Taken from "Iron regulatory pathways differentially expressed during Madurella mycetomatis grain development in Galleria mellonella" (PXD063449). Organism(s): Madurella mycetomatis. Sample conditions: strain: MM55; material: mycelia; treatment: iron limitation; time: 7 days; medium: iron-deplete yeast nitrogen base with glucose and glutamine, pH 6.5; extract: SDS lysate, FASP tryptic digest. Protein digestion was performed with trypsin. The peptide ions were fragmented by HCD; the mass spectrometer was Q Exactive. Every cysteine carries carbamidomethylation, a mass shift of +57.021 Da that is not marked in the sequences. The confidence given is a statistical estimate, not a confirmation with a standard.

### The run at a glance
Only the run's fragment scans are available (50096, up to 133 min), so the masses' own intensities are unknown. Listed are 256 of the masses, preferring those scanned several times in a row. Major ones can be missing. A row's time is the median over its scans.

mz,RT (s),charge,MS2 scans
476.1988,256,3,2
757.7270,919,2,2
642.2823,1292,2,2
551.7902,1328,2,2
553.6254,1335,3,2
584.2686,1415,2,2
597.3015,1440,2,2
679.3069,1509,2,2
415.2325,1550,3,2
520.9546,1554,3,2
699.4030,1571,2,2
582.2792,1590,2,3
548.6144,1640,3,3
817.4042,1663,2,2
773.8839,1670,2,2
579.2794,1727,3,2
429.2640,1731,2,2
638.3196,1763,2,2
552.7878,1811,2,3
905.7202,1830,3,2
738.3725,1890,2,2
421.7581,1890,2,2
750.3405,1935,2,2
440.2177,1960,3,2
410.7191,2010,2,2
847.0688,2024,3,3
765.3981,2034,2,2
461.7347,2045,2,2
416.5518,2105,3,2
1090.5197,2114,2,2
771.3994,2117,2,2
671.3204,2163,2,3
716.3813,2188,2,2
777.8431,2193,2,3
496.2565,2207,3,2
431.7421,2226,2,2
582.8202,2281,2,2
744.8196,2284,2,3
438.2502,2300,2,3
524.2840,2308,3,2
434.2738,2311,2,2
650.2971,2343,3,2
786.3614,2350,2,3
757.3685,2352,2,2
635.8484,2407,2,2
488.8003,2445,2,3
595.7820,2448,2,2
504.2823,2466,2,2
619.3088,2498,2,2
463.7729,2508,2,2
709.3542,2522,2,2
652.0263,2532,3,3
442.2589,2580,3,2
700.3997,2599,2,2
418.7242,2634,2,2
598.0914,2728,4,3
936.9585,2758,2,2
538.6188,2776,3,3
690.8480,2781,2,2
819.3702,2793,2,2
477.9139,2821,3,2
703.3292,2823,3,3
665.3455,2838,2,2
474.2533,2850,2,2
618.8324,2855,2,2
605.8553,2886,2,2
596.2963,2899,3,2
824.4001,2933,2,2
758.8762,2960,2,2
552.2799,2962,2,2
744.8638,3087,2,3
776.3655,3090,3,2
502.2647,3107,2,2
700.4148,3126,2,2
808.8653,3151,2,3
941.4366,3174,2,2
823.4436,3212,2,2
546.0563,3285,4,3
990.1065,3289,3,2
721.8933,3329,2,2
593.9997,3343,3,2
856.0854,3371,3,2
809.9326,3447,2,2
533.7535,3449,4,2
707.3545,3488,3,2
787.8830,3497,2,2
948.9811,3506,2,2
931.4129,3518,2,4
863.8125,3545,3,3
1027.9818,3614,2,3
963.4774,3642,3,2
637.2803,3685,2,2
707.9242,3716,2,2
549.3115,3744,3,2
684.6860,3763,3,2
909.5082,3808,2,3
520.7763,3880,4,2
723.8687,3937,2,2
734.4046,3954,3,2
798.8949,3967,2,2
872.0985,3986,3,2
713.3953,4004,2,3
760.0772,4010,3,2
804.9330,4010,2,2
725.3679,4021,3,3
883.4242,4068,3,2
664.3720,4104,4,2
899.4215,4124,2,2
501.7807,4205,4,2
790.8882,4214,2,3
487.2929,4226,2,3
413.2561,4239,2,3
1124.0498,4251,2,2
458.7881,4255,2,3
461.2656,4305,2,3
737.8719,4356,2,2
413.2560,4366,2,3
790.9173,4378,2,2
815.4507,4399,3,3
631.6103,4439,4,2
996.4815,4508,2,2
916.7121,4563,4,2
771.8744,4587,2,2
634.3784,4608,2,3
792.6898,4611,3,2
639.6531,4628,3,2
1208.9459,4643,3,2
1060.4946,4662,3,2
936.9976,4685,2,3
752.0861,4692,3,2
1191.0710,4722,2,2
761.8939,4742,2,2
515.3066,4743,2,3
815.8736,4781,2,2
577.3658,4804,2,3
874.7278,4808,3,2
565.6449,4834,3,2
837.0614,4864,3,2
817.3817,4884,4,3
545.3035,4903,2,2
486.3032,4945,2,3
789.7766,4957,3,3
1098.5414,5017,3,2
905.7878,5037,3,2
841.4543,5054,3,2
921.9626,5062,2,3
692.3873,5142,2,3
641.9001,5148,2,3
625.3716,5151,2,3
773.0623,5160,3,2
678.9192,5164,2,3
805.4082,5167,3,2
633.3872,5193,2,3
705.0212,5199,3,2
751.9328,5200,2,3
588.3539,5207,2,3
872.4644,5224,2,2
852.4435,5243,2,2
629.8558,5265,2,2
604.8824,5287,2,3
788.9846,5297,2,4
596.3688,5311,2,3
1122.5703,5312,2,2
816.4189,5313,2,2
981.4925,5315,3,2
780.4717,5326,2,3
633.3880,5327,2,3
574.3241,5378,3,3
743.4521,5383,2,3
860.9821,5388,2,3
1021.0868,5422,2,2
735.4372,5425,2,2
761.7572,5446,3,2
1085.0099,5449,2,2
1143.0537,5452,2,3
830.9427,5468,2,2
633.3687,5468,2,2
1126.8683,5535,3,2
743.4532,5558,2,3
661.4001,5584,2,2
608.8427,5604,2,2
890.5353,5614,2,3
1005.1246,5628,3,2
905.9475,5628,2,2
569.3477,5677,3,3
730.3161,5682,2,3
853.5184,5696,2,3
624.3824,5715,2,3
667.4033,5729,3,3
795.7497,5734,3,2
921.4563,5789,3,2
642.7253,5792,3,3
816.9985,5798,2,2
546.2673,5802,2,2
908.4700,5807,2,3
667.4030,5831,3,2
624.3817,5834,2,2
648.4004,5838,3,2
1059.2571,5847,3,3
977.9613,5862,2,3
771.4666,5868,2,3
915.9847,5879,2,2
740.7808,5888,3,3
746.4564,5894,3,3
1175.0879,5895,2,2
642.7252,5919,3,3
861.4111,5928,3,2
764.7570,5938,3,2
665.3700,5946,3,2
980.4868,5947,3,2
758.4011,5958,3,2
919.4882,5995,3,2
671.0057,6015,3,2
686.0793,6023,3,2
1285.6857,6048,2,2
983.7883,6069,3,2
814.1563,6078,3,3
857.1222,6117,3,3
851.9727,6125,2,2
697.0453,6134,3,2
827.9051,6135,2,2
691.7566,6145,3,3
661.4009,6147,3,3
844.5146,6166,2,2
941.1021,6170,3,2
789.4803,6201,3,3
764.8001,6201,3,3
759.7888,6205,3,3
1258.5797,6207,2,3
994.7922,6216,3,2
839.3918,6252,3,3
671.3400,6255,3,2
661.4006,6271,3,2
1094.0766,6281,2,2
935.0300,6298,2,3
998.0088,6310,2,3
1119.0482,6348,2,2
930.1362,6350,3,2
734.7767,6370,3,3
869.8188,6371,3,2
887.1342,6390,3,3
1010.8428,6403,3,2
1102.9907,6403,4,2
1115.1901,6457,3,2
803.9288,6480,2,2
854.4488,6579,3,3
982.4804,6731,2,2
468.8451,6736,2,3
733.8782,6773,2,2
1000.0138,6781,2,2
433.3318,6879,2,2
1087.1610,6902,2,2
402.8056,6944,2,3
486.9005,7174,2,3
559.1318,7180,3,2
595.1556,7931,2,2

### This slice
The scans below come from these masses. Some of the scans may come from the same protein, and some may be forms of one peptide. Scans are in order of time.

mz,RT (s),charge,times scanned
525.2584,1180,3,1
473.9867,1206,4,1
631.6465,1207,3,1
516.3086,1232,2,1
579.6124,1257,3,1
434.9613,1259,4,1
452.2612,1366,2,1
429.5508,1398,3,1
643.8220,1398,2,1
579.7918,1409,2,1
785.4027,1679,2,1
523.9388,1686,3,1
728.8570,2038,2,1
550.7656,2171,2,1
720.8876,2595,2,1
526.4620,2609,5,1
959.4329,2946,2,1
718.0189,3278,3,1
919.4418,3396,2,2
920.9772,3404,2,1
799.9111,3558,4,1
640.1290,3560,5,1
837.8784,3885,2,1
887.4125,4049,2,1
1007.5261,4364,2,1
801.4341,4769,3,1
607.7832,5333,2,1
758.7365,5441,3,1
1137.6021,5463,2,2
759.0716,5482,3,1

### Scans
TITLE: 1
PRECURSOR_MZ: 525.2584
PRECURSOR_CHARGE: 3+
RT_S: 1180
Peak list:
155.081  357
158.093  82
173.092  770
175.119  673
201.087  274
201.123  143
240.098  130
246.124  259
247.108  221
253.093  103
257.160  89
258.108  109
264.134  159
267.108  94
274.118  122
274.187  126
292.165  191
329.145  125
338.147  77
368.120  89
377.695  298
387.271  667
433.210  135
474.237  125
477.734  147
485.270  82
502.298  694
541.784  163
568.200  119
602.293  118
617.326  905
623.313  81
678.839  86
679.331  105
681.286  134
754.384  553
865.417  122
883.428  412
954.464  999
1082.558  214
Best candidate: AEQYKAEHDDLVR 99%
From: Transketolase (MMYC01_200365, A0A175WHS9)
Peak assignments: y1-17 158.093 | a2 173.092 | y1 175.119 | b2 201.087 | int. EQ-18 240.098 | int. HD 253.093 | y2-17 257.160 | int. EQ 258.108 | int. EH 267.108 | y2 274.187 | int. YK 292.165 | b3 329.145 | int. AEH 338.147 | int. HDD 368.120 | y6(2+) 377.695 | y3 387.271 | y7-18(2+) 433.210 | y8(2+) 477.734 | y4-17 485.270 | y4 502.298 | y9(2+) 541.784 | b5-18 602.293 | y5 617.326 | y10(2+) 623.313 | y6 754.384 | y7-18 865.417 | y7 883.428 | y8 954.464 | y9 1082.558

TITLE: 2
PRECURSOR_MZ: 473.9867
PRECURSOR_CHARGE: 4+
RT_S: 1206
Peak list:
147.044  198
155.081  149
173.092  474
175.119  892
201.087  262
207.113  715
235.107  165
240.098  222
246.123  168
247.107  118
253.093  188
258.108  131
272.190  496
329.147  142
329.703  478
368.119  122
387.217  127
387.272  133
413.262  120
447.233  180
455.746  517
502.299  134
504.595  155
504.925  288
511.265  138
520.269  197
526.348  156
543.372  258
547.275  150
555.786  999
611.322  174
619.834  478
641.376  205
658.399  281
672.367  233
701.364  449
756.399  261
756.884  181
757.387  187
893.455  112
Best candidate: YAEQYKAEHDDLVRR 99%
From: Transketolase (MMYC01_200365, A0A175WHS9)
Peak assignments: int. AE-28 173.092 | y1 175.119 | int. AE 201.087 | a2 207.113 | b2 235.107 | int. EQ-18 240.098 | int. HD 253.093 | int. EQ 258.108 | y4(2+) 272.190 | int. AEQ 329.147 | y5(2+) 329.703 | int. HDD 368.119 | y6(2+) 387.217 | y3-17 413.262 | y7-17(2+) 447.233 | y7(2+) 455.746 | y8-18(2+) 511.265 | y8(2+) 520.269 | y4-17 526.348 | y4 543.372 | y9-17(2+) 547.275 | y9(2+) 555.786 | y10-17(2+) 611.322 | y10(2+) 619.834 | y5-17 641.376 | y5 658.399 | y11(2+) 701.364 | y6-17 756.399 | y12-17(2+) 756.884 | y12-17(2+)+i 757.387 | y7-17 893.455

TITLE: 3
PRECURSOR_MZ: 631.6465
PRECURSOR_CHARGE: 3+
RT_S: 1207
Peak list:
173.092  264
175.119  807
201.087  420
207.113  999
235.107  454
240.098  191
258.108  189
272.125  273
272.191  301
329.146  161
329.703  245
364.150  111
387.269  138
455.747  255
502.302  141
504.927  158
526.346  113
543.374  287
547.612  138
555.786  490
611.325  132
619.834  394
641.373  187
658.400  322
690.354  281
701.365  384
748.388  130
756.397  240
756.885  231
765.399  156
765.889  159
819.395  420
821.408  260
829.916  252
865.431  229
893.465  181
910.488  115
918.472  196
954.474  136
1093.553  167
Same neutral mass as scan 2, at another charge and at about the same time. Recurring here: scan 2's y4, y4(2+), y5, y5(2+), y7(2+), y9(2+), y10(2+) and y11(2+).
Best candidate: YAEQYKAEHDDLVRR 99%
From: Transketolase (MMYC01_200365, A0A175WHS9)
Peak assignments: int. AE-28 173.092 | y1 175.119 | int. AE 201.087 | a2 207.113 | b2 235.107 | int. EQ-18 240.098 | int. EQ 258.108 | y4(2+) 272.191 | int. AEQ 329.146 | y5(2+) 329.703 | b3 364.150 | y7(2+) 455.747 | y4-17 526.346 | y4 543.374 | y9(2+) 555.786 | y10-17(2+) 611.325 | y10(2+) 619.834 | y5-17 641.373 | y5 658.400 | y11(2+) 701.365 | y6-17 756.397 | y12-17(2+) 756.885 | y12(2+) 765.399 | y13-17(2+) 821.408 | y13(2+) 829.916 | y14(2+) 865.431 | y7-17 893.465 | y7 910.488

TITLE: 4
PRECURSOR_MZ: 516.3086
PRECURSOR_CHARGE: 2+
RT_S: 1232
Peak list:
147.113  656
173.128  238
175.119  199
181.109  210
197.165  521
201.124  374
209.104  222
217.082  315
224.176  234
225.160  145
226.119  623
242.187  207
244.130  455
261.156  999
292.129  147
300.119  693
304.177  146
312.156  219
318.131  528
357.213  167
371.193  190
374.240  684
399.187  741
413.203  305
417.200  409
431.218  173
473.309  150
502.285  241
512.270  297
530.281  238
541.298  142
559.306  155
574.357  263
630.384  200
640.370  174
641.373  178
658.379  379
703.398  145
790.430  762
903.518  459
Best candidate: KLSETVLNK 99%
From: Transketolase (MMYC01_200365, A0A175WHS9)
Peak assignments: y1 147.113 | int. LS-28 173.128 | int. LS 201.124 | int. SE 217.082 | b2-18 224.176 | b2-17 225.160 | b2 242.187 | y2-17 244.130 | y2 261.156 | int. SET-18 300.119 | int. SET 318.131 | y3-17 357.213 | y3 374.240 | int. SETV 417.200 | int. LSET 431.218 | y4 473.309 | b5-18 541.298 | b5 559.306 | y5 574.357 | a6 630.384 | b6-18 640.370 | b6 658.379 | y6 703.398 | y7 790.430 | y8 903.518

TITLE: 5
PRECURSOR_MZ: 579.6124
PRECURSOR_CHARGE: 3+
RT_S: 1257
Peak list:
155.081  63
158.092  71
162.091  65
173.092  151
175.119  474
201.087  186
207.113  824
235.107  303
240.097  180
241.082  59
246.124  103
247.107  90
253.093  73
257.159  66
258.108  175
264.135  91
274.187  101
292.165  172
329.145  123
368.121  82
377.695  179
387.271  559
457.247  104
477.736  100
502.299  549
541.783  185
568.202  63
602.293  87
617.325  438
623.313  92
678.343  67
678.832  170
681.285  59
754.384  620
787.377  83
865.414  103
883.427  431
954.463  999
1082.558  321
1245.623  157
Against scan 3, this peptide measures about 156.10 Da lighter. Recurring here: that scan's b2 and y1. Shifted by that mass, divided by the ion's charge: scan 3's y4 to 387.271 (y3 here), y5 to 502.299 (y4 here), y7 to 754.384 (y6 here), y7(2+) to 377.695 (y6(2+) here), y9(2+) to 477.736 (y8(2+) here).
Best candidate: YAEQYKAEHDDLVR 99%
From: Transketolase (MMYC01_200365, A0A175WHS9)
Peak assignments: y1-17 158.092 | int. AE-28 173.092 | y1 175.119 | int. AE 201.087 | a2 207.113 | b2 235.107 | int. EQ-18 240.097 | int. HD 253.093 | y2-17 257.159 | int. EQ 258.108 | y2 274.187 | int. YK 292.165 | int. AEQ 329.145 | int. HDD 368.121 | y6(2+) 377.695 | y3 387.271 | y8(2+) 477.736 | y4 502.299 | y9(2+) 541.783 | y5 617.325 | y10(2+) 623.313 | y11-18(2+) 678.343 | y11-17(2+) 678.832 | y6 754.384 | y13(2+) 787.377 | y7-18 865.414 | y7 883.427 | y8 954.463 | y9 1082.558 | y10 1245.623

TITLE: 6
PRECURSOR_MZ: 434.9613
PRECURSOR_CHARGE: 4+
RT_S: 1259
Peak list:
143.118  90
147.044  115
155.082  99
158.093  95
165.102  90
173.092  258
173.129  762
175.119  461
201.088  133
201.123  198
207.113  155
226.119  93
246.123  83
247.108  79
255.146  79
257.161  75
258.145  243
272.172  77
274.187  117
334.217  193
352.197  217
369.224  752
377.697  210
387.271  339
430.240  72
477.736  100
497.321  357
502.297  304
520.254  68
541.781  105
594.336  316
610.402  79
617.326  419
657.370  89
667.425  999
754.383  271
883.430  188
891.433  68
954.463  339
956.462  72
The same neutral mass as scan 5, in a different charge state and at about the same time. Shared peaks include scan 5's y4, y5, y6, y6(2+), y7, y8, y8(2+) and y9(2+).
Best candidate: YAEQYKAEHDDLVR 99%
From: Transketolase (MMYC01_200365, A0A175WHS9)
Peak assignments: y1-17 158.093 | y1 175.119 | a2 207.113 | y2-17 257.161 | y2 274.187 | y6(2+) 377.697 | y3 387.271 | y8(2+) 477.736 | y4 502.297 | y9(2+) 541.781 | y5 617.326 | y6 754.383 | y7 883.430 | y8 954.463
Likely also present: SIGIKPPR [z=2] - b2 201.123 | b3 258.145 | y2 272.172 | y3 369.224 | y4 497.321 | y5 610.402 | y6 667.425

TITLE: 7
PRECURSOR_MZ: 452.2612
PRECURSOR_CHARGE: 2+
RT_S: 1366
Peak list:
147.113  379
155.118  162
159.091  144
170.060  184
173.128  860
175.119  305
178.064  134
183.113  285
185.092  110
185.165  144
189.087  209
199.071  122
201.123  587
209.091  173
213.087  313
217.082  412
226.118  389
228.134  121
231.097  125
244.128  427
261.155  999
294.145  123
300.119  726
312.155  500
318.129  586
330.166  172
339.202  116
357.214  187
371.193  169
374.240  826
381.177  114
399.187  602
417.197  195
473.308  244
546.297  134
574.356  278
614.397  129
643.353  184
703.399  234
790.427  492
Against scan 4, this peptide measures about 128.09 Da lighter. Shared peaks include scan 4's y1, y2, y3, y4, y5, y6 and y7.
Best candidate: LSETVLNK 99%
From: Transketolase (MMYC01_200365, A0A175WHS9)
Peak assignments: y1 147.113 | a2 173.128 | b2-18 183.113 | int. SE-28 189.087 | int. SE-18 199.071 | b2 201.123 | int. ET-18 213.087 | int. SE 217.082 | int. LN 228.134 | int. ET 231.097 | y2-17 244.128 | y2 261.155 | int. SET-18 300.119 | b3-18 312.155 | int. SET 318.129 | b3 330.166 | y3-17 357.214 | y3 374.240 | int. SETV 417.197 | y4 473.308 | y5 574.356 | y6 703.399 | y7 790.427

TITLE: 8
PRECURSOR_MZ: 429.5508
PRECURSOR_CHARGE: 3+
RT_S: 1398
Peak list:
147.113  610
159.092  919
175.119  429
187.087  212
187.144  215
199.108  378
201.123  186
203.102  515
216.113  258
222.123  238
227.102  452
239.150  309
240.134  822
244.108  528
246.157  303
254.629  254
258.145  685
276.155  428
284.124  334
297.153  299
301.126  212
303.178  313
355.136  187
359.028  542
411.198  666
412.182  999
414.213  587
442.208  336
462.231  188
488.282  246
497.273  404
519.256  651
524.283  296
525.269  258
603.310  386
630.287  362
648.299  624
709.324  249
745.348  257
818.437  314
Best candidate: QKGDLPEGWEK 99%
From: Transketolase (MMYC01_200365, A0A175WHS9)
Peak assignments: y1 147.113 | imm W 159.092 | int. PE-28 199.108 | int. GW-28 216.113 | int. PE 227.102 | b2-18 239.150 | b2-17 240.134 | int. GW 244.108 | y2-18 258.145 | y2 276.155 | int. PEG 284.124 | b3-17 297.153 | b4-18 411.198 | b4-17 412.182 | y3 462.231 | y4 519.256 | b5-18 524.283 | b5-17 525.269 | y5-18 630.287 | y5 648.299 | y6 745.348

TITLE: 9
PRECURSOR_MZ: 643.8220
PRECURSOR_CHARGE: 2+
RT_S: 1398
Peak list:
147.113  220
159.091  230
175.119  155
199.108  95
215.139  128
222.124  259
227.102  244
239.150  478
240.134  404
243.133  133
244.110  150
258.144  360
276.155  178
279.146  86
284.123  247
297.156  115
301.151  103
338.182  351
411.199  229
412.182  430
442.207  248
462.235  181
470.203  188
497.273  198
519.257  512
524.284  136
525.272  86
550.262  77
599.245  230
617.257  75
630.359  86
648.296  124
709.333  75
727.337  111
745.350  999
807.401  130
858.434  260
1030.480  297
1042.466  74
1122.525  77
The same neutral mass as scan 8, in a different charge state and at about the same time. The peaks in common include scan 8's y1, y2, y3, y4, y5 and y6.
Best candidate: QKGDLPEGWEK 99%
From: Transketolase (MMYC01_200365, A0A175WHS9)
Peak assignments: y1 147.113 | imm W 159.091 | int. PE-28 199.108 | int. PE 227.102 | b2-18 239.150 | b2-17 240.134 | int. GW 244.110 | y2-18 258.144 | y2 276.155 | int. PEG 284.123 | b3-17 297.156 | int. KGD 301.151 | b4-18 411.199 | b4-17 412.182 | y3 462.235 | int. PEGW 470.203 | y4 519.257 | b5-18 524.284 | b5-17 525.272 | int. PEGWE 599.245 | y5 648.296 | y6-18 727.337 | y6 745.350 | b8-18 807.401 | y7 858.434 | y9 1030.480 | b10-18 1122.525

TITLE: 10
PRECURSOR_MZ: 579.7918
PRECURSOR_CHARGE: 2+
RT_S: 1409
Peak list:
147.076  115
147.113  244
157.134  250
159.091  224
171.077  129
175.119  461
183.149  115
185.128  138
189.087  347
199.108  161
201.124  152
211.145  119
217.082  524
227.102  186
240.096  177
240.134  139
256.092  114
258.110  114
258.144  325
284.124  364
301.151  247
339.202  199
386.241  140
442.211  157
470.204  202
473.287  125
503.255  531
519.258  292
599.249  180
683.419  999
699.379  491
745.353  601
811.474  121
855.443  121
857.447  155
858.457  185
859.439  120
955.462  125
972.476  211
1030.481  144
Against scan 9, this peptide measures about 128.06 Da lighter. Shared peaks include that scan's y1, y4, y6 and y9.
Best candidate: KGDLPEGWEK 99%
From: Transketolase (MMYC01_200365, A0A175WHS9)
Peak assignments: y1 147.113 | imm W 159.091 | y2-18 258.144 | b3-17 284.124 | b3 301.151 | int. PEGW 470.204 | y4 519.258 | int. PEGWE 599.249 | y6 745.353 | y8-18 955.462 | y9 1030.481

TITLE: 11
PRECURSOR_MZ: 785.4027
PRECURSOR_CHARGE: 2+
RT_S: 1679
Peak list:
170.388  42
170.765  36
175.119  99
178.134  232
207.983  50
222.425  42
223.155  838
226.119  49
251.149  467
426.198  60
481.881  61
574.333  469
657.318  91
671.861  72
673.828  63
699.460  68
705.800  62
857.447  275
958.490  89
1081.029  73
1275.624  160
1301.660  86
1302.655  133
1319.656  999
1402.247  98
Best candidate: HLPTYTPADAAVASR 90%
From: Transketolase (MMYC01_200365, A0A175WHS9)
Peak assignments: y1 175.119 | a2 223.155 | b2 251.149 | int. PADAA 426.198 | y6 574.333 | y9 857.447 | y10 958.490 | y13 1319.656

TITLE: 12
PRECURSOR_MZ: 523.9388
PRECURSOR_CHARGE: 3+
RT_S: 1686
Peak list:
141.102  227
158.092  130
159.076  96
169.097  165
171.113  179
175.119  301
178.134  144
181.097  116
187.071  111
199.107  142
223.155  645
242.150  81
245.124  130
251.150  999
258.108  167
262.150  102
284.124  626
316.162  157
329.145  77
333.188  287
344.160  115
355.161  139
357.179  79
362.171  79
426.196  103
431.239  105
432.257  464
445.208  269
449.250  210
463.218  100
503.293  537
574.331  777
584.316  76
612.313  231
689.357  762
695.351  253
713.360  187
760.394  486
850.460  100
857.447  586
The same neutral mass as scan 11, at another charge and at about the same time. The peaks in common include scan 11's b2, y1, y6 and y9.
Best candidate: HLPTYTPADAAVASR 99%
From: Transketolase (MMYC01_200365, A0A175WHS9)
Peak assignments: int. PA-28 141.102 | y1-17 158.092 | int. AS 159.076 | int. PA 169.097 | int. AV 171.113 | y1 175.119 | int. PT-18 181.097 | int. AD 187.071 | int. PT 199.107 | a2 223.155 | int. AAV 242.150 | y2-17 245.124 | b2 251.150 | int. ADA 258.108 | y2 262.150 | int. PAD 284.124 | y3-17 316.162 | int. ADAA 329.145 | y3 333.188 | int. PTY-18 344.160 | int. PADA 355.161 | int. DAAV 357.179 | int. PTY 362.171 | int. PADAA 426.196 | b4-18 431.239 | y4 432.257 | b4 449.250 | int. PTYT 463.218 | y5 503.293 | y6 574.331 | a5 584.316 | b5 612.313 | y7 689.357 | b6-18 695.351 | b6 713.360 | y8 760.394 | y9 857.447

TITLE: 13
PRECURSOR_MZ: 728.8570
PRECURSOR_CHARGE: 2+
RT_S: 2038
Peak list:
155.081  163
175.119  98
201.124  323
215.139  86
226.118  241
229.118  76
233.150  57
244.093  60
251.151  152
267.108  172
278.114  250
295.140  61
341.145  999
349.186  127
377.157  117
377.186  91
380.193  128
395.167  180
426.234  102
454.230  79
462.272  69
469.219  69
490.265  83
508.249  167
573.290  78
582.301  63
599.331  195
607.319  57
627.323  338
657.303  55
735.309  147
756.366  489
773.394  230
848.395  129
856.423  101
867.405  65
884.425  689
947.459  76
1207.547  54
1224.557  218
Best candidate: GGYVLHEQPGADIT 99%
From: Transketolase (MMYC01_200365, A0A175WHS9)
Peak assignments: y2-18 215.139 | int. PGA 226.118 | y2 233.150 | int. GAD 244.093 | b3 278.114 | int. PGAD 341.145 | a4 349.186 | int. HEQ-18 377.157 | b4 377.186 | int. LHE 380.193 | int. HEQ 395.167 | int. PGADI 454.230 | a5 462.272 | b5 490.265 | int. LHEQ 508.249 | y6 573.290 | a6 599.331 | b6 627.323 | b7 756.366 | b8-17 867.405 | b8 884.425 | b12-17 1207.547 | b12 1224.557

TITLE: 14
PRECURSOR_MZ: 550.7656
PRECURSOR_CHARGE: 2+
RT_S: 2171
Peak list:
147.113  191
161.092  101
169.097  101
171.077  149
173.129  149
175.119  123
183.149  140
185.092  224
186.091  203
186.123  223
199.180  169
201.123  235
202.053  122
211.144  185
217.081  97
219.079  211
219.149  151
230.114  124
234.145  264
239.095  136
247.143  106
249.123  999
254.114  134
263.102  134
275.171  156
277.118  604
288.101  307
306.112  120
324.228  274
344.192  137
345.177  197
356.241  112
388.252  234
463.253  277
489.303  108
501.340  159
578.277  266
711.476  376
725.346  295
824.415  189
Best candidate: FEVFDTQSK 99%
From: Transketolase (MMYC01_200365, A0A175WHS9)
Peak assignments: y1 147.113 | int. DT 217.081 | int. VF-28 219.149 | int. TQ 230.114 | y2 234.145 | int. VF 247.143 | a2 249.123 | int. FD 263.102 | b2 277.118 | y3-18 344.192 | y3-17 345.177 | y4 463.253 | y5 578.277 | y6 725.346 | y7 824.415

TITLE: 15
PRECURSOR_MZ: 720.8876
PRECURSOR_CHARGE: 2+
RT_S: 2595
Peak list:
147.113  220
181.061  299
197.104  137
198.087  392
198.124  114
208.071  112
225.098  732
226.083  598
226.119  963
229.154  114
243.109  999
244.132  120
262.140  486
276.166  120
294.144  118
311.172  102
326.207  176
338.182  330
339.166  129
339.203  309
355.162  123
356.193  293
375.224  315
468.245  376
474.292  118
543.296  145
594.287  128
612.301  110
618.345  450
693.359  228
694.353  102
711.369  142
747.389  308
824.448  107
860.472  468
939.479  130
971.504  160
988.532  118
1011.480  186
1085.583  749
Best candidate: QNLPQLEGSVIDK 99%
From: Transketolase (MMYC01_200365, A0A175WHS9)
Peak assignments: y1 147.113 | int. PQ-28 198.124 | b2-18 225.098 | b2-17 226.083 | int. PQ 226.119 | b2 243.109 | y2-18 244.132 | y2 262.140 | b3-18 338.182 | b3-17 339.166 | int. LPQ 339.203 | b3 356.193 | y3 375.224 | int. PQLE 468.245 | y4 474.292 | y10(2+) 543.296 | int. PQLEGS 612.301 | y6 618.345 | y7 747.389 | y8 860.472 | y9-17 971.504 | y9 988.532 | y10 1085.583

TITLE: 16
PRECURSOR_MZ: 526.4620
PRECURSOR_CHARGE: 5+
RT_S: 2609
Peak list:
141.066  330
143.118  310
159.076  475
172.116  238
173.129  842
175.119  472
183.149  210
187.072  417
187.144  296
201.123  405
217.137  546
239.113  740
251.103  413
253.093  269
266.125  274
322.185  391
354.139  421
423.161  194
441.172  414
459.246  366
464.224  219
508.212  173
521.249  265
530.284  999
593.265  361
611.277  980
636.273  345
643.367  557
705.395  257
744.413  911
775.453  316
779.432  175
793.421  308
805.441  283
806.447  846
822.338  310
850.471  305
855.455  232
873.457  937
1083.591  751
Best candidate: THDSIGLGEDGPTHQPIETLAHFR 99%
From: Transketolase (MMYC01_200365, A0A175WHS9)
Peak assignments: int. GE-28 159.076 | int. SI-28 173.129 | y1 175.119 | int. GE 187.072 | int. SI 201.123 | b2 239.113 | int. HD 253.093 | int. HQ 266.125 | y2 322.185 | b3 354.139 | b4-18 423.161 | b4 441.172 | y3 459.246 | int. PTHQ 464.224 | y4 530.284 | b6-18 593.265 | b6 611.277 | y5 643.367 | y6 744.413 | y14-18(2+) 793.421 | y7 873.457 | y9 1083.591

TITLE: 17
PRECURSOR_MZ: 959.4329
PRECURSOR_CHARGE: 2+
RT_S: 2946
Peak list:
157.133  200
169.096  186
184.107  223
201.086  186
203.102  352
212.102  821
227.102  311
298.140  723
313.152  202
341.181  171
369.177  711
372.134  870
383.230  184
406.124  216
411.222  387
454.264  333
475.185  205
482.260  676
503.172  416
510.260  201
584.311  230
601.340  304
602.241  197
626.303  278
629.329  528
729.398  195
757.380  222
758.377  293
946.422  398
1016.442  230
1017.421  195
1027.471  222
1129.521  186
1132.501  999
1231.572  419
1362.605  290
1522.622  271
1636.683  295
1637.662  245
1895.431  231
Best candidate: ALPNCMVWRPADGNETS 90%
From: Transketolase (MMYC01_200365, A0A175WHS9)
Peak assignments: a2 157.133 | int. PNC 372.134 | int. NCM 406.124 | int. PNCM 503.172 | int. PNCMV 602.241 | y9 946.422 | y10 1132.501 | y11 1231.572 | y12 1362.605 | y14 1636.683

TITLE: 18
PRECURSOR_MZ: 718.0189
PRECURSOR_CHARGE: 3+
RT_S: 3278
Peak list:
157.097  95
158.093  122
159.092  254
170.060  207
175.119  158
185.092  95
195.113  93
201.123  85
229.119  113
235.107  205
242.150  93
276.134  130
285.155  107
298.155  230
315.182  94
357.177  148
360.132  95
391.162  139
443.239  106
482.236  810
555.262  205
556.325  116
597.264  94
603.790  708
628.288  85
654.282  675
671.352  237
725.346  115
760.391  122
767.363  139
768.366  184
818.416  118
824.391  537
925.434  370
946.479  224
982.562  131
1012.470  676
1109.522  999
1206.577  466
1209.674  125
Best candidate: WKGAIDFQPPSTGLGDYSGR 99%
From: Transketolase (MMYC01_200365, A0A175WHS9)
Peak assignments: int. PS-28 157.097 | b2(2+) 158.093 | imm W 159.092 | y1 175.119 | int. PS 185.092 | int. PP 195.113 | int. ID-28 201.123 | int. ID 229.119 | int. GAI 242.150 | int. FQ 276.134 | b2-17 298.155 | b2 315.182 | int. GAID 357.177 | int. DFQ 391.162 | b4 443.239 | y4 482.236 | y11(2+) 555.262 | b5 556.325 | y5 597.264 | y12(2+) 603.790 | y6 654.282 | b6 671.352 | y7 767.363 | b7 818.416 | y8 824.391 | y9 925.434 | b8 946.479 | y10 1012.470 | y11 1109.522 | y12 1206.577

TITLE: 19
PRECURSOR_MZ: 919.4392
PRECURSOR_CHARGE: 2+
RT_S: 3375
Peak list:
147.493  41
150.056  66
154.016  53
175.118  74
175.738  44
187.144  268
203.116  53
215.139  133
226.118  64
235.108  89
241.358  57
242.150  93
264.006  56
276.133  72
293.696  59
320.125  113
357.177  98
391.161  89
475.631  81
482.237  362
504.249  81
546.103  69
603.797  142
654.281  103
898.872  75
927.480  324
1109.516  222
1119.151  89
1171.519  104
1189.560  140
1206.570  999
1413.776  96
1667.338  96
Compared with scan 18, the neutral mass is about 314.17 Da lighter. Recurring here: scan 18's y1, y4, y6, y11, y12 and y12(2+). Shifted by that mass: that scan's b5 to 242.150 (b3 here), b6 to 357.177 (b4 here), b7 to 504.249 (b5 here).
Best candidate: GAIDFQPPSTGLGDYSGR 90%
From: Transketolase (MMYC01_200365, A0A175WHS9)
Peak assignments: y1 175.118 | int. QP 226.118 | b3 242.150 | int. FQ 276.133 | b4 357.177 | int. DFQ 391.161 | y4 482.237 | b5 504.249 | y12(2+) 603.797 | y6 654.281 | y11 1109.516 | y12-17 1189.560 | y12 1206.570

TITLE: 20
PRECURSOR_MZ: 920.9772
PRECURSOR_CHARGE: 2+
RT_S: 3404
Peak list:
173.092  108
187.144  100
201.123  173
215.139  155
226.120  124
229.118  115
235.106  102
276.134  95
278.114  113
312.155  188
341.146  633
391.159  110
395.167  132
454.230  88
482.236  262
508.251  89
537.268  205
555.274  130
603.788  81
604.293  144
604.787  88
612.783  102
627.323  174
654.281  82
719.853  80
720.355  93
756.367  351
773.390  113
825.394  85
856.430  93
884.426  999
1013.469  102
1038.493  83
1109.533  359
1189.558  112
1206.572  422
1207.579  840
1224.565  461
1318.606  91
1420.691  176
Compared with scan 13, the neutral mass is about 384.24 Da heavier. The peaks in common include scan 13's b3, b6, b7, b8 and b12.
Best candidate: GGYVLHEQPGADITLVAT 90%
From: Transketolase (MMYC01_200365, A0A175WHS9)
Peak assignments: y2-18 173.092 | int. IT-28 187.144 | int. DI-28 201.123 | int. IT 215.139 | int. QP 226.120 | int. DI 229.118 | b3 278.114 | int. PGAD 341.146 | int. HEQ 395.167 | int. PGADI 454.230 | b9-18(2+) 482.236 | int. LHEQ 508.251 | b11(2+) 555.274 | b12-18(2+) 603.788 | b12(2+) 612.783 | b6 627.323 | b14(2+) 719.853 | b14(2+)+i 720.355 | b7 756.367 | a8 856.430 | b8 884.426 | b10 1038.493 | b11 1109.533 | b12-18 1206.572 | b12 1224.565 | b14-18 1420.691

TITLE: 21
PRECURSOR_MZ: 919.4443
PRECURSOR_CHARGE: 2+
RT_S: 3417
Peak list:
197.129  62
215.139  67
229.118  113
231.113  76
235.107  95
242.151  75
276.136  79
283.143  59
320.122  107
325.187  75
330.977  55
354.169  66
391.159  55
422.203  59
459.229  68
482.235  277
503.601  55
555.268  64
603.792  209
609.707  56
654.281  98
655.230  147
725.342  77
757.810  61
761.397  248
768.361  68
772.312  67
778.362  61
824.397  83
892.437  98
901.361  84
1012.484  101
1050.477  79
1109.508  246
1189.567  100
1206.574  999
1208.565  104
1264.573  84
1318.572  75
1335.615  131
Same precursor as scan 19. Shared peaks include that scan's b3, y4, y6, y11, y12 and y12(2+).
Best candidate: GAIDFQPPSTGLGDYSGR 90%
From: Transketolase (MMYC01_200365, A0A175WHS9)
Peak assignments: int. ID 229.118 | b3 242.151 | int. FQ 276.136 | int. DFQ 391.159 | y4 482.235 | y11(2+) 555.268 | y12(2+) 603.792 | y6 654.281 | y8 824.397 | y10 1012.484 | y11 1109.508 | y12-17 1189.567 | y12 1206.574

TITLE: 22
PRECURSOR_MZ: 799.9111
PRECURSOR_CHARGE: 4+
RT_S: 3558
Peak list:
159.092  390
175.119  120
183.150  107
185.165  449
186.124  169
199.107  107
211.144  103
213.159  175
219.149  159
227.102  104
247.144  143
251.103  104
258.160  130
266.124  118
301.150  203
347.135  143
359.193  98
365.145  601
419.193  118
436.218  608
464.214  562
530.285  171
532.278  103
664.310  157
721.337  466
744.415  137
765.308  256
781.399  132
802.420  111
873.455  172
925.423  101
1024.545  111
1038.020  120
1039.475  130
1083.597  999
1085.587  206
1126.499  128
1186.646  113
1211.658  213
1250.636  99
Against scan 16, the neutral mass is about 568.34 Da heavier. Shared peaks include that scan's y1, y4, y6, y7 and y9.
Best candidate: VIWVATHDSIGLGEDGPTHQPIETLAHFR 90%
From: Transketolase (MMYC01_200365, A0A175WHS9)
Peak assignments: imm W 159.092 | y1 175.119 | a2 185.165 | b2 213.159 | y4 530.285 | y6 744.415 | y14(2+) 802.420 | y7 873.455 | y19(2+) 1038.020 | y9 1083.597 | y10 1211.658
Likely also present: GGGFGGGSSFGGGSGFSGGGFGGGGFGGGR [z=3] - y9 721.337 | y11 925.423 | y13 1039.475 | y14 1126.499

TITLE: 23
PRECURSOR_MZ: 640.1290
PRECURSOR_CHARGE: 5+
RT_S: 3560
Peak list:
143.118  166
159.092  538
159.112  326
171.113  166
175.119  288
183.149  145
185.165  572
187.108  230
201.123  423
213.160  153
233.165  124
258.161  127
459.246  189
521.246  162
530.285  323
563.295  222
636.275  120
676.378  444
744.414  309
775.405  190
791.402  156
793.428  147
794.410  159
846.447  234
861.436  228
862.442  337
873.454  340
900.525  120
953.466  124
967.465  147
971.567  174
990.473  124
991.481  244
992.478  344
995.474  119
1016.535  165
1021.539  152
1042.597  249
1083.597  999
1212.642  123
Same neutral mass as scan 22, at another charge and at about the same time. Shared peaks include that scan's b2, y1, y4, y6, y7 and y9.
Best candidate: VIWVATHDSIGLGEDGPTHQPIETLAHFR 90%
From: Transketolase (MMYC01_200365, A0A175WHS9)
Peak assignments: int. VA-28 143.118 | imm W 159.092 | int. VA 171.113 | y1 175.119 | a2 185.165 | int. SI 201.123 | b2 213.160 | y3 459.246 | y4 530.285 | y6 744.414 | b22(3+) 775.405 | y14-18(2+) 793.428 | y7 873.454 | y9 1083.597

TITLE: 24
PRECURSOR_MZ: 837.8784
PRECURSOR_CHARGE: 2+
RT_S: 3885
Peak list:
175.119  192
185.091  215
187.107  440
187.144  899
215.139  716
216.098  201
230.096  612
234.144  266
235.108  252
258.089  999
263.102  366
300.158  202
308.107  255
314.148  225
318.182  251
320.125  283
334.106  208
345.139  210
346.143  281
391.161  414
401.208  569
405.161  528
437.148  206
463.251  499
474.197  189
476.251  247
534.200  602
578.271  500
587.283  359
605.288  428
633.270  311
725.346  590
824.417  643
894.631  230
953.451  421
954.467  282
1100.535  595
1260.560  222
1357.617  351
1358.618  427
Relative to scan 14, this peptide measures about 574.23 Da heavier. The peaks in common include that scan's y2, y4, y5, y6 and y7.
Best candidate: VSMPCFEVFDTQSK 99%
From: Transketolase (MMYC01_200365, A0A175WHS9)
Peak assignments: b2 187.107 | y2 234.144 | int. DTQ 345.139 | int. PCF 405.161 | int. CFE 437.148 | y4 463.251 | int. PCFE 534.200 | y5 578.271 | int. PCFEV 633.270 | y6 725.346 | y7 824.417 | y8 953.451 | y9 1100.535 | y10 1260.560 | y11 1357.617 | y11+i 1358.618

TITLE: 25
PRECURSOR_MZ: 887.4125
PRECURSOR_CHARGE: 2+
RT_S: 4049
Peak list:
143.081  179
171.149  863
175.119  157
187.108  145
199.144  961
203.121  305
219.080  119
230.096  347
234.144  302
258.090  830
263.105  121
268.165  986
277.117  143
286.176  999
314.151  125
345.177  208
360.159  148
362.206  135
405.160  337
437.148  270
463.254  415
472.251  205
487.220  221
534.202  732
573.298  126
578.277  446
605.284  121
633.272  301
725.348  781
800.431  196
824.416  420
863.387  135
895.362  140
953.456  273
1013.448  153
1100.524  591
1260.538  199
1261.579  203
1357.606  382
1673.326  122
Relative to scan 24, this peptide measures about 99.07 Da heavier. The peaks in common include scan 24's y2, y4, y5, y6, y7, y8, y9 and y11. Shifted by that mass: scan 24's b2 to 286.176 (b3 here).
Best candidate: VVSMPCFEVFDTQSK 99%
From: Transketolase (MMYC01_200365, A0A175WHS9)
Peak assignments: a2 171.149 | int. VS 187.108 | b2 199.144 | int. SM 219.080 | int. PC-28 230.096 | y2 234.144 | int. PC 258.090 | b3-18 268.165 | int. FE 277.117 | b3 286.176 | y3-17 345.177 | y3 362.206 | int. PCF 405.160 | int. CFE 437.148 | y4 463.254 | int. PCFE 534.202 | y5 578.277 | int. PCFEV 633.272 | y6 725.348 | y7 824.416 | y8 953.456 | y9 1100.524 | y11 1357.606

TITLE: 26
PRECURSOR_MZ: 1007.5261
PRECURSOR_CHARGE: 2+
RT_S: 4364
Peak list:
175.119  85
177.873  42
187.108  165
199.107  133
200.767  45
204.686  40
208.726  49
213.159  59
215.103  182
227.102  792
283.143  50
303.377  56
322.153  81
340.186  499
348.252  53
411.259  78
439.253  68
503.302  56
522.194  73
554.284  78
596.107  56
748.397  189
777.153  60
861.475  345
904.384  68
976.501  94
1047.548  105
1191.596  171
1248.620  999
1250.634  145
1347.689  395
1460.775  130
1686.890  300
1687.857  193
Best candidate: DVIPELVGGSADLTGSNLTR 99%
From: Transketolase (MMYC01_200365, A0A175WHS9)
Peak assignments: y1 175.119 | a2 187.108 | int. PE-28 199.107 | int. VI 213.159 | b2 215.103 | int. PE 227.102 | int. IPE 340.186 | int. VIPE 439.253 | y4 503.302 | b5 554.284 | y7 748.397 | y8 861.475 | y9 976.501 | y10 1047.548 | y12 1191.596 | y13 1248.620 | y14 1347.689 | y15 1460.775 | y17 1686.890

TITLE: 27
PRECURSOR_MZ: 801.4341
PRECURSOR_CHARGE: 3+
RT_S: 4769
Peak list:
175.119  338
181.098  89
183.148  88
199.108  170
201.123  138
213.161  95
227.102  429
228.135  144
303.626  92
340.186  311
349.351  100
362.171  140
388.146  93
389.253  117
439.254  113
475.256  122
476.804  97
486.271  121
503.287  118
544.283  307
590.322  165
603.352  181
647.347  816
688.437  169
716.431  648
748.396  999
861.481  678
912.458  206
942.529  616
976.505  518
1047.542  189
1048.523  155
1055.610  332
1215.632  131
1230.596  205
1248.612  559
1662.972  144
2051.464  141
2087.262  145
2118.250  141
Against scan 26, the neutral mass is about 388.24 Da heavier. Shared peaks include scan 26's y1, y7, y8, y9, y10 and y13. Shifted by that mass: that scan's b2 to 603.352 (b5 here), b5 to 942.529 (b8 here).
Best candidate: KIFDVIPELVGGSADLTGSNLTR 99%
From: Transketolase (MMYC01_200365, A0A175WHS9)
Peak assignments: y1 175.119 | int. PE-28 199.108 | int. VI 213.161 | int. PE 227.102 | int. NL 228.135 | int. IPE 340.186 | int. FDV 362.171 | b3 389.253 | int. VIPE 439.254 | int. IFDV 475.256 | b4-18 486.271 | y4 503.287 | y5 590.322 | b5 603.352 | y6 647.347 | a6 688.437 | b6 716.431 | y7 748.396 | y8 861.481 | b8 942.529 | y9 976.505 | y10 1047.542 | b9 1055.610 | y13-18 1230.596 | y13 1248.612

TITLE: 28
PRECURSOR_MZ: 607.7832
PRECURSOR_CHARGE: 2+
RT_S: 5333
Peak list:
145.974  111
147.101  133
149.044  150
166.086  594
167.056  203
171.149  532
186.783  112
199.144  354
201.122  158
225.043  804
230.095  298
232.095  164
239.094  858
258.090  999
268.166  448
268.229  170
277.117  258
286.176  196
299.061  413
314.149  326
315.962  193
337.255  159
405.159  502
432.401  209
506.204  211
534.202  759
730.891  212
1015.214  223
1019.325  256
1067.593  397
Compared with scan 25, the neutral mass is about 559.26 Da lighter. Shared peaks include scan 25's b2 and b3. Shifted by that mass: scan 25's y6 to 166.086 (y1 here).
Best candidate: VVSMPCFEVF 60%
From: Transketolase (MMYC01_200365, A0A175WHS9), if the peptide is right
Peak assignments: y1 166.086 | a2 171.149 | b2 199.144 | b3-18 268.166 | b3 286.176 | int. PCF 405.159 | int. PCFE 534.202

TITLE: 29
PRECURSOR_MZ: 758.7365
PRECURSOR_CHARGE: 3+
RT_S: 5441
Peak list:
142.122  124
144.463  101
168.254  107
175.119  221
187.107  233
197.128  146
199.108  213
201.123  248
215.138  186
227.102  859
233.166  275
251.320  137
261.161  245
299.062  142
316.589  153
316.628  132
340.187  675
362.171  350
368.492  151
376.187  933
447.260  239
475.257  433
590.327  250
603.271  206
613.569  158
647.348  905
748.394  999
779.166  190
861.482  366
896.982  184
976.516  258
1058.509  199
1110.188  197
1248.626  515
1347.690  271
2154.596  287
Compared with scan 27, the neutral mass is about 128.09 Da lighter. Recurring here: that scan's y1, y5, y6, y7, y8, y9 and y13. Moved by the same mass: scan 27's b3 to 261.161 (b2 here), b5 to 475.257 (b4 here).
Best candidate: IFDVIPELVGGSADLTGSNLTR 99%
From: Transketolase (MMYC01_200365, A0A175WHS9)
Peak assignments: y1 175.119 | int. LT-18 197.128 | int. PE-28 199.108 | int. LT 215.138 | int. PE 227.102 | a2 233.166 | b2 261.161 | int. IPE 340.187 | int. FDV 362.171 | b3 376.187 | a4 447.260 | b4 475.257 | y5 590.327 | y6 647.348 | y7 748.394 | y8 861.482 | y9 976.516 | y13 1248.626 | y14 1347.690

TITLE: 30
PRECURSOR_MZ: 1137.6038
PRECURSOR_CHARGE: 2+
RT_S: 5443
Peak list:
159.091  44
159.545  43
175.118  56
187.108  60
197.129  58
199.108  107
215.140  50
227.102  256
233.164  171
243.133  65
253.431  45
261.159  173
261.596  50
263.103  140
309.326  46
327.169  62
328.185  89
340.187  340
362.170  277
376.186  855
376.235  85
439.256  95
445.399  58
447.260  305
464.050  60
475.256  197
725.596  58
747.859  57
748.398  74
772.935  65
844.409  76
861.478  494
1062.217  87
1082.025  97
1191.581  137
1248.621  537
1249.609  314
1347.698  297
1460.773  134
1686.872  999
The same neutral mass as scan 29, in a different charge state and at about the same time. The peaks in common include that scan's b2, b3, b4, y1, y7, y8, y13 and y14.
Best candidate: IFDVIPELVGGSADLTGSNLTR 99%
From: Transketolase (MMYC01_200365, A0A175WHS9)
Peak assignments: y1 175.118 | int. LT-18 197.129 | int. PE-28 199.108 | int. LT 215.140 | int. PE 227.102 | a2 233.164 | int. EL 243.133 | b2 261.159 | int. FD 263.103 | int. DVI 328.185 | int. IPE 340.187 | int. FDV 362.170 | b3 376.186 | int. VIPE 439.256 | a4 447.260 | b4 475.256 | y7 748.398 | y8 861.478 | y12 1191.581 | y13 1248.621 | y14 1347.698 | y15 1460.773 | y17 1686.872

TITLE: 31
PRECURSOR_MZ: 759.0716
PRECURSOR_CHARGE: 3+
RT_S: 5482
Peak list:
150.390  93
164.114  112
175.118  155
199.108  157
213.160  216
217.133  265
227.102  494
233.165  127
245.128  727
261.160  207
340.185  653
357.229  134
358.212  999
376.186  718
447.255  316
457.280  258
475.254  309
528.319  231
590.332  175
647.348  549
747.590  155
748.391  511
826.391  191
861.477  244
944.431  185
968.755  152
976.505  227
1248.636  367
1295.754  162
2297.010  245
Best candidate: IFDVIPELVGGSADLTGSNLTR as its M+1 isotope 90%
From: Transketolase (MMYC01_200365, A0A175WHS9)
Peak assignments: y1 175.118 | a2 233.165 | b2 261.160 | int. IPE 340.185 | b3 376.186 | b4 475.254 | y5 590.332 | y6 647.348 | y7 748.391 | y8 861.477 | y9 976.505

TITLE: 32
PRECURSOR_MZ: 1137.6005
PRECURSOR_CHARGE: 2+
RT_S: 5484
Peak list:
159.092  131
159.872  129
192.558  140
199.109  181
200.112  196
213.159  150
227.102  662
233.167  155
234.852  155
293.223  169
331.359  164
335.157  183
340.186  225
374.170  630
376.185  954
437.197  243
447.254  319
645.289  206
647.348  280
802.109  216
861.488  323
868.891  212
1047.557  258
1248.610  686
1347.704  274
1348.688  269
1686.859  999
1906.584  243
Same neutral mass as scan 29, at another charge. The peaks in common include scan 29's b3, y6, y8, y13 and y14.
Best candidate: IFDVIPELVGGSADLTGSNLTR 90%
From: Transketolase (MMYC01_200365, A0A175WHS9)
Peak assignments: int. PE-28 199.109 | int. VI 213.159 | int. PE 227.102 | a2 233.167 | int. IPE 340.186 | b3 376.185 | y6 647.348 | y8 861.488 | y10 1047.557 | y13 1248.610 | y14 1347.704 | y17 1686.859

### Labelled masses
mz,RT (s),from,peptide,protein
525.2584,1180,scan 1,AEQYKAEHDDLVR,Transketolase (A0A175WHS9)
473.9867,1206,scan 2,YAEQYKAEHDDLVRR,Transketolase (A0A175WHS9)
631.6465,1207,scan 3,YAEQYKAEHDDLVRR,Transketolase (A0A175WHS9)
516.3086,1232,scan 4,KLSETVLNK,Transketolase (A0A175WHS9)
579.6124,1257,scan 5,YAEQYKAEHDDLVR,Transketolase (A0A175WHS9)
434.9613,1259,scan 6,YAEQYKAEHDDLVR,Transketolase (A0A175WHS9)
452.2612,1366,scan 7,LSETVLNK,Transketolase (A0A175WHS9)
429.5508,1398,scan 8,QKGDLPEGWEK,Transketolase (A0A175WHS9)
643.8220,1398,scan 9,QKGDLPEGWEK,Transketolase (A0A175WHS9)
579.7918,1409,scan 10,KGDLPEGWEK,Transketolase (A0A175WHS9)
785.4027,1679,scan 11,HLPTYTPADAAVASR,Transketolase (A0A175WHS9)
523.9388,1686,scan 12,HLPTYTPADAAVASR,Transketolase (A0A175WHS9)
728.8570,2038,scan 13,GGYVLHEQPGADIT,Transketolase (A0A175WHS9)
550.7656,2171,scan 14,FEVFDTQSK,Transketolase (A0A175WHS9)
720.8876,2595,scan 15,QNLPQLEGSVIDK,Transketolase (A0A175WHS9)
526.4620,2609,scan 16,THDSIGLGEDGPTHQPIETLAHFR,Transketolase (A0A175WHS9)
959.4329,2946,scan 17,ALPNCMVWRPADGNETS,Transketolase (A0A175WHS9)
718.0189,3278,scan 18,WKGAIDFQPPSTGLGDYSGR,Transketolase (A0A175WHS9)
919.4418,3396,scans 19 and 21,GAIDFQPPSTGLGDYSGR,Transketolase (A0A175WHS9)
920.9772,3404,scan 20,GGYVLHEQPGADITLVAT,Transketolase (A0A175WHS9)
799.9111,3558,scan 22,VIWVATHDSIGLGEDGPTHQPIETLAHFR,Transketolase (A0A175WHS9)
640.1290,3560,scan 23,VIWVATHDSIGLGEDGPTHQPIETLAHFR,Transketolase (A0A175WHS9)
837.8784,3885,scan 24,VSMPCFEVFDTQSK,Transketolase (A0A175WHS9)
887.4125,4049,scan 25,VVSMPCFEVFDTQSK,Transketolase (A0A175WHS9)
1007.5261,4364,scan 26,DVIPELVGGSADLTGSNLTR,Transketolase (A0A175WHS9)
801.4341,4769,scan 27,KIFDVIPELVGGSADLTGSNLTR,Transketolase (A0A175WHS9)
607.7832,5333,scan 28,VVSMPCFEVF (uncertain),"Transketolase (A0A175WHS9), if the peptide is right"
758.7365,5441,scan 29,IFDVIPELVGGSADLTGSNLTR,Transketolase (A0A175WHS9)
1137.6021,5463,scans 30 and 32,IFDVIPELVGGSADLTGSNLTR,Transketolase (A0A175WHS9)
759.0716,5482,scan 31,IFDVIPELVGGSADLTGSNLTR as its M+1 isotope,Transketolase (A0A175WHS9)

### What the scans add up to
- Scans 1, 2, 3, 4, 5, 6, 7, 8, 9, 10, 11, 12, 13, 14, 15, 16, 17, 18, 19, 20, 21, 22, 23, 24, 25, 26, 27, 29, 30, 31 and 32: 22 peptides of Transketolase (MMYC01_200365, A0A175WHS9). These scans cover residues 319-410, 462-507, 528-540, 544-561 and 585-599 of its 685 residues. Scan 28 may belong here too.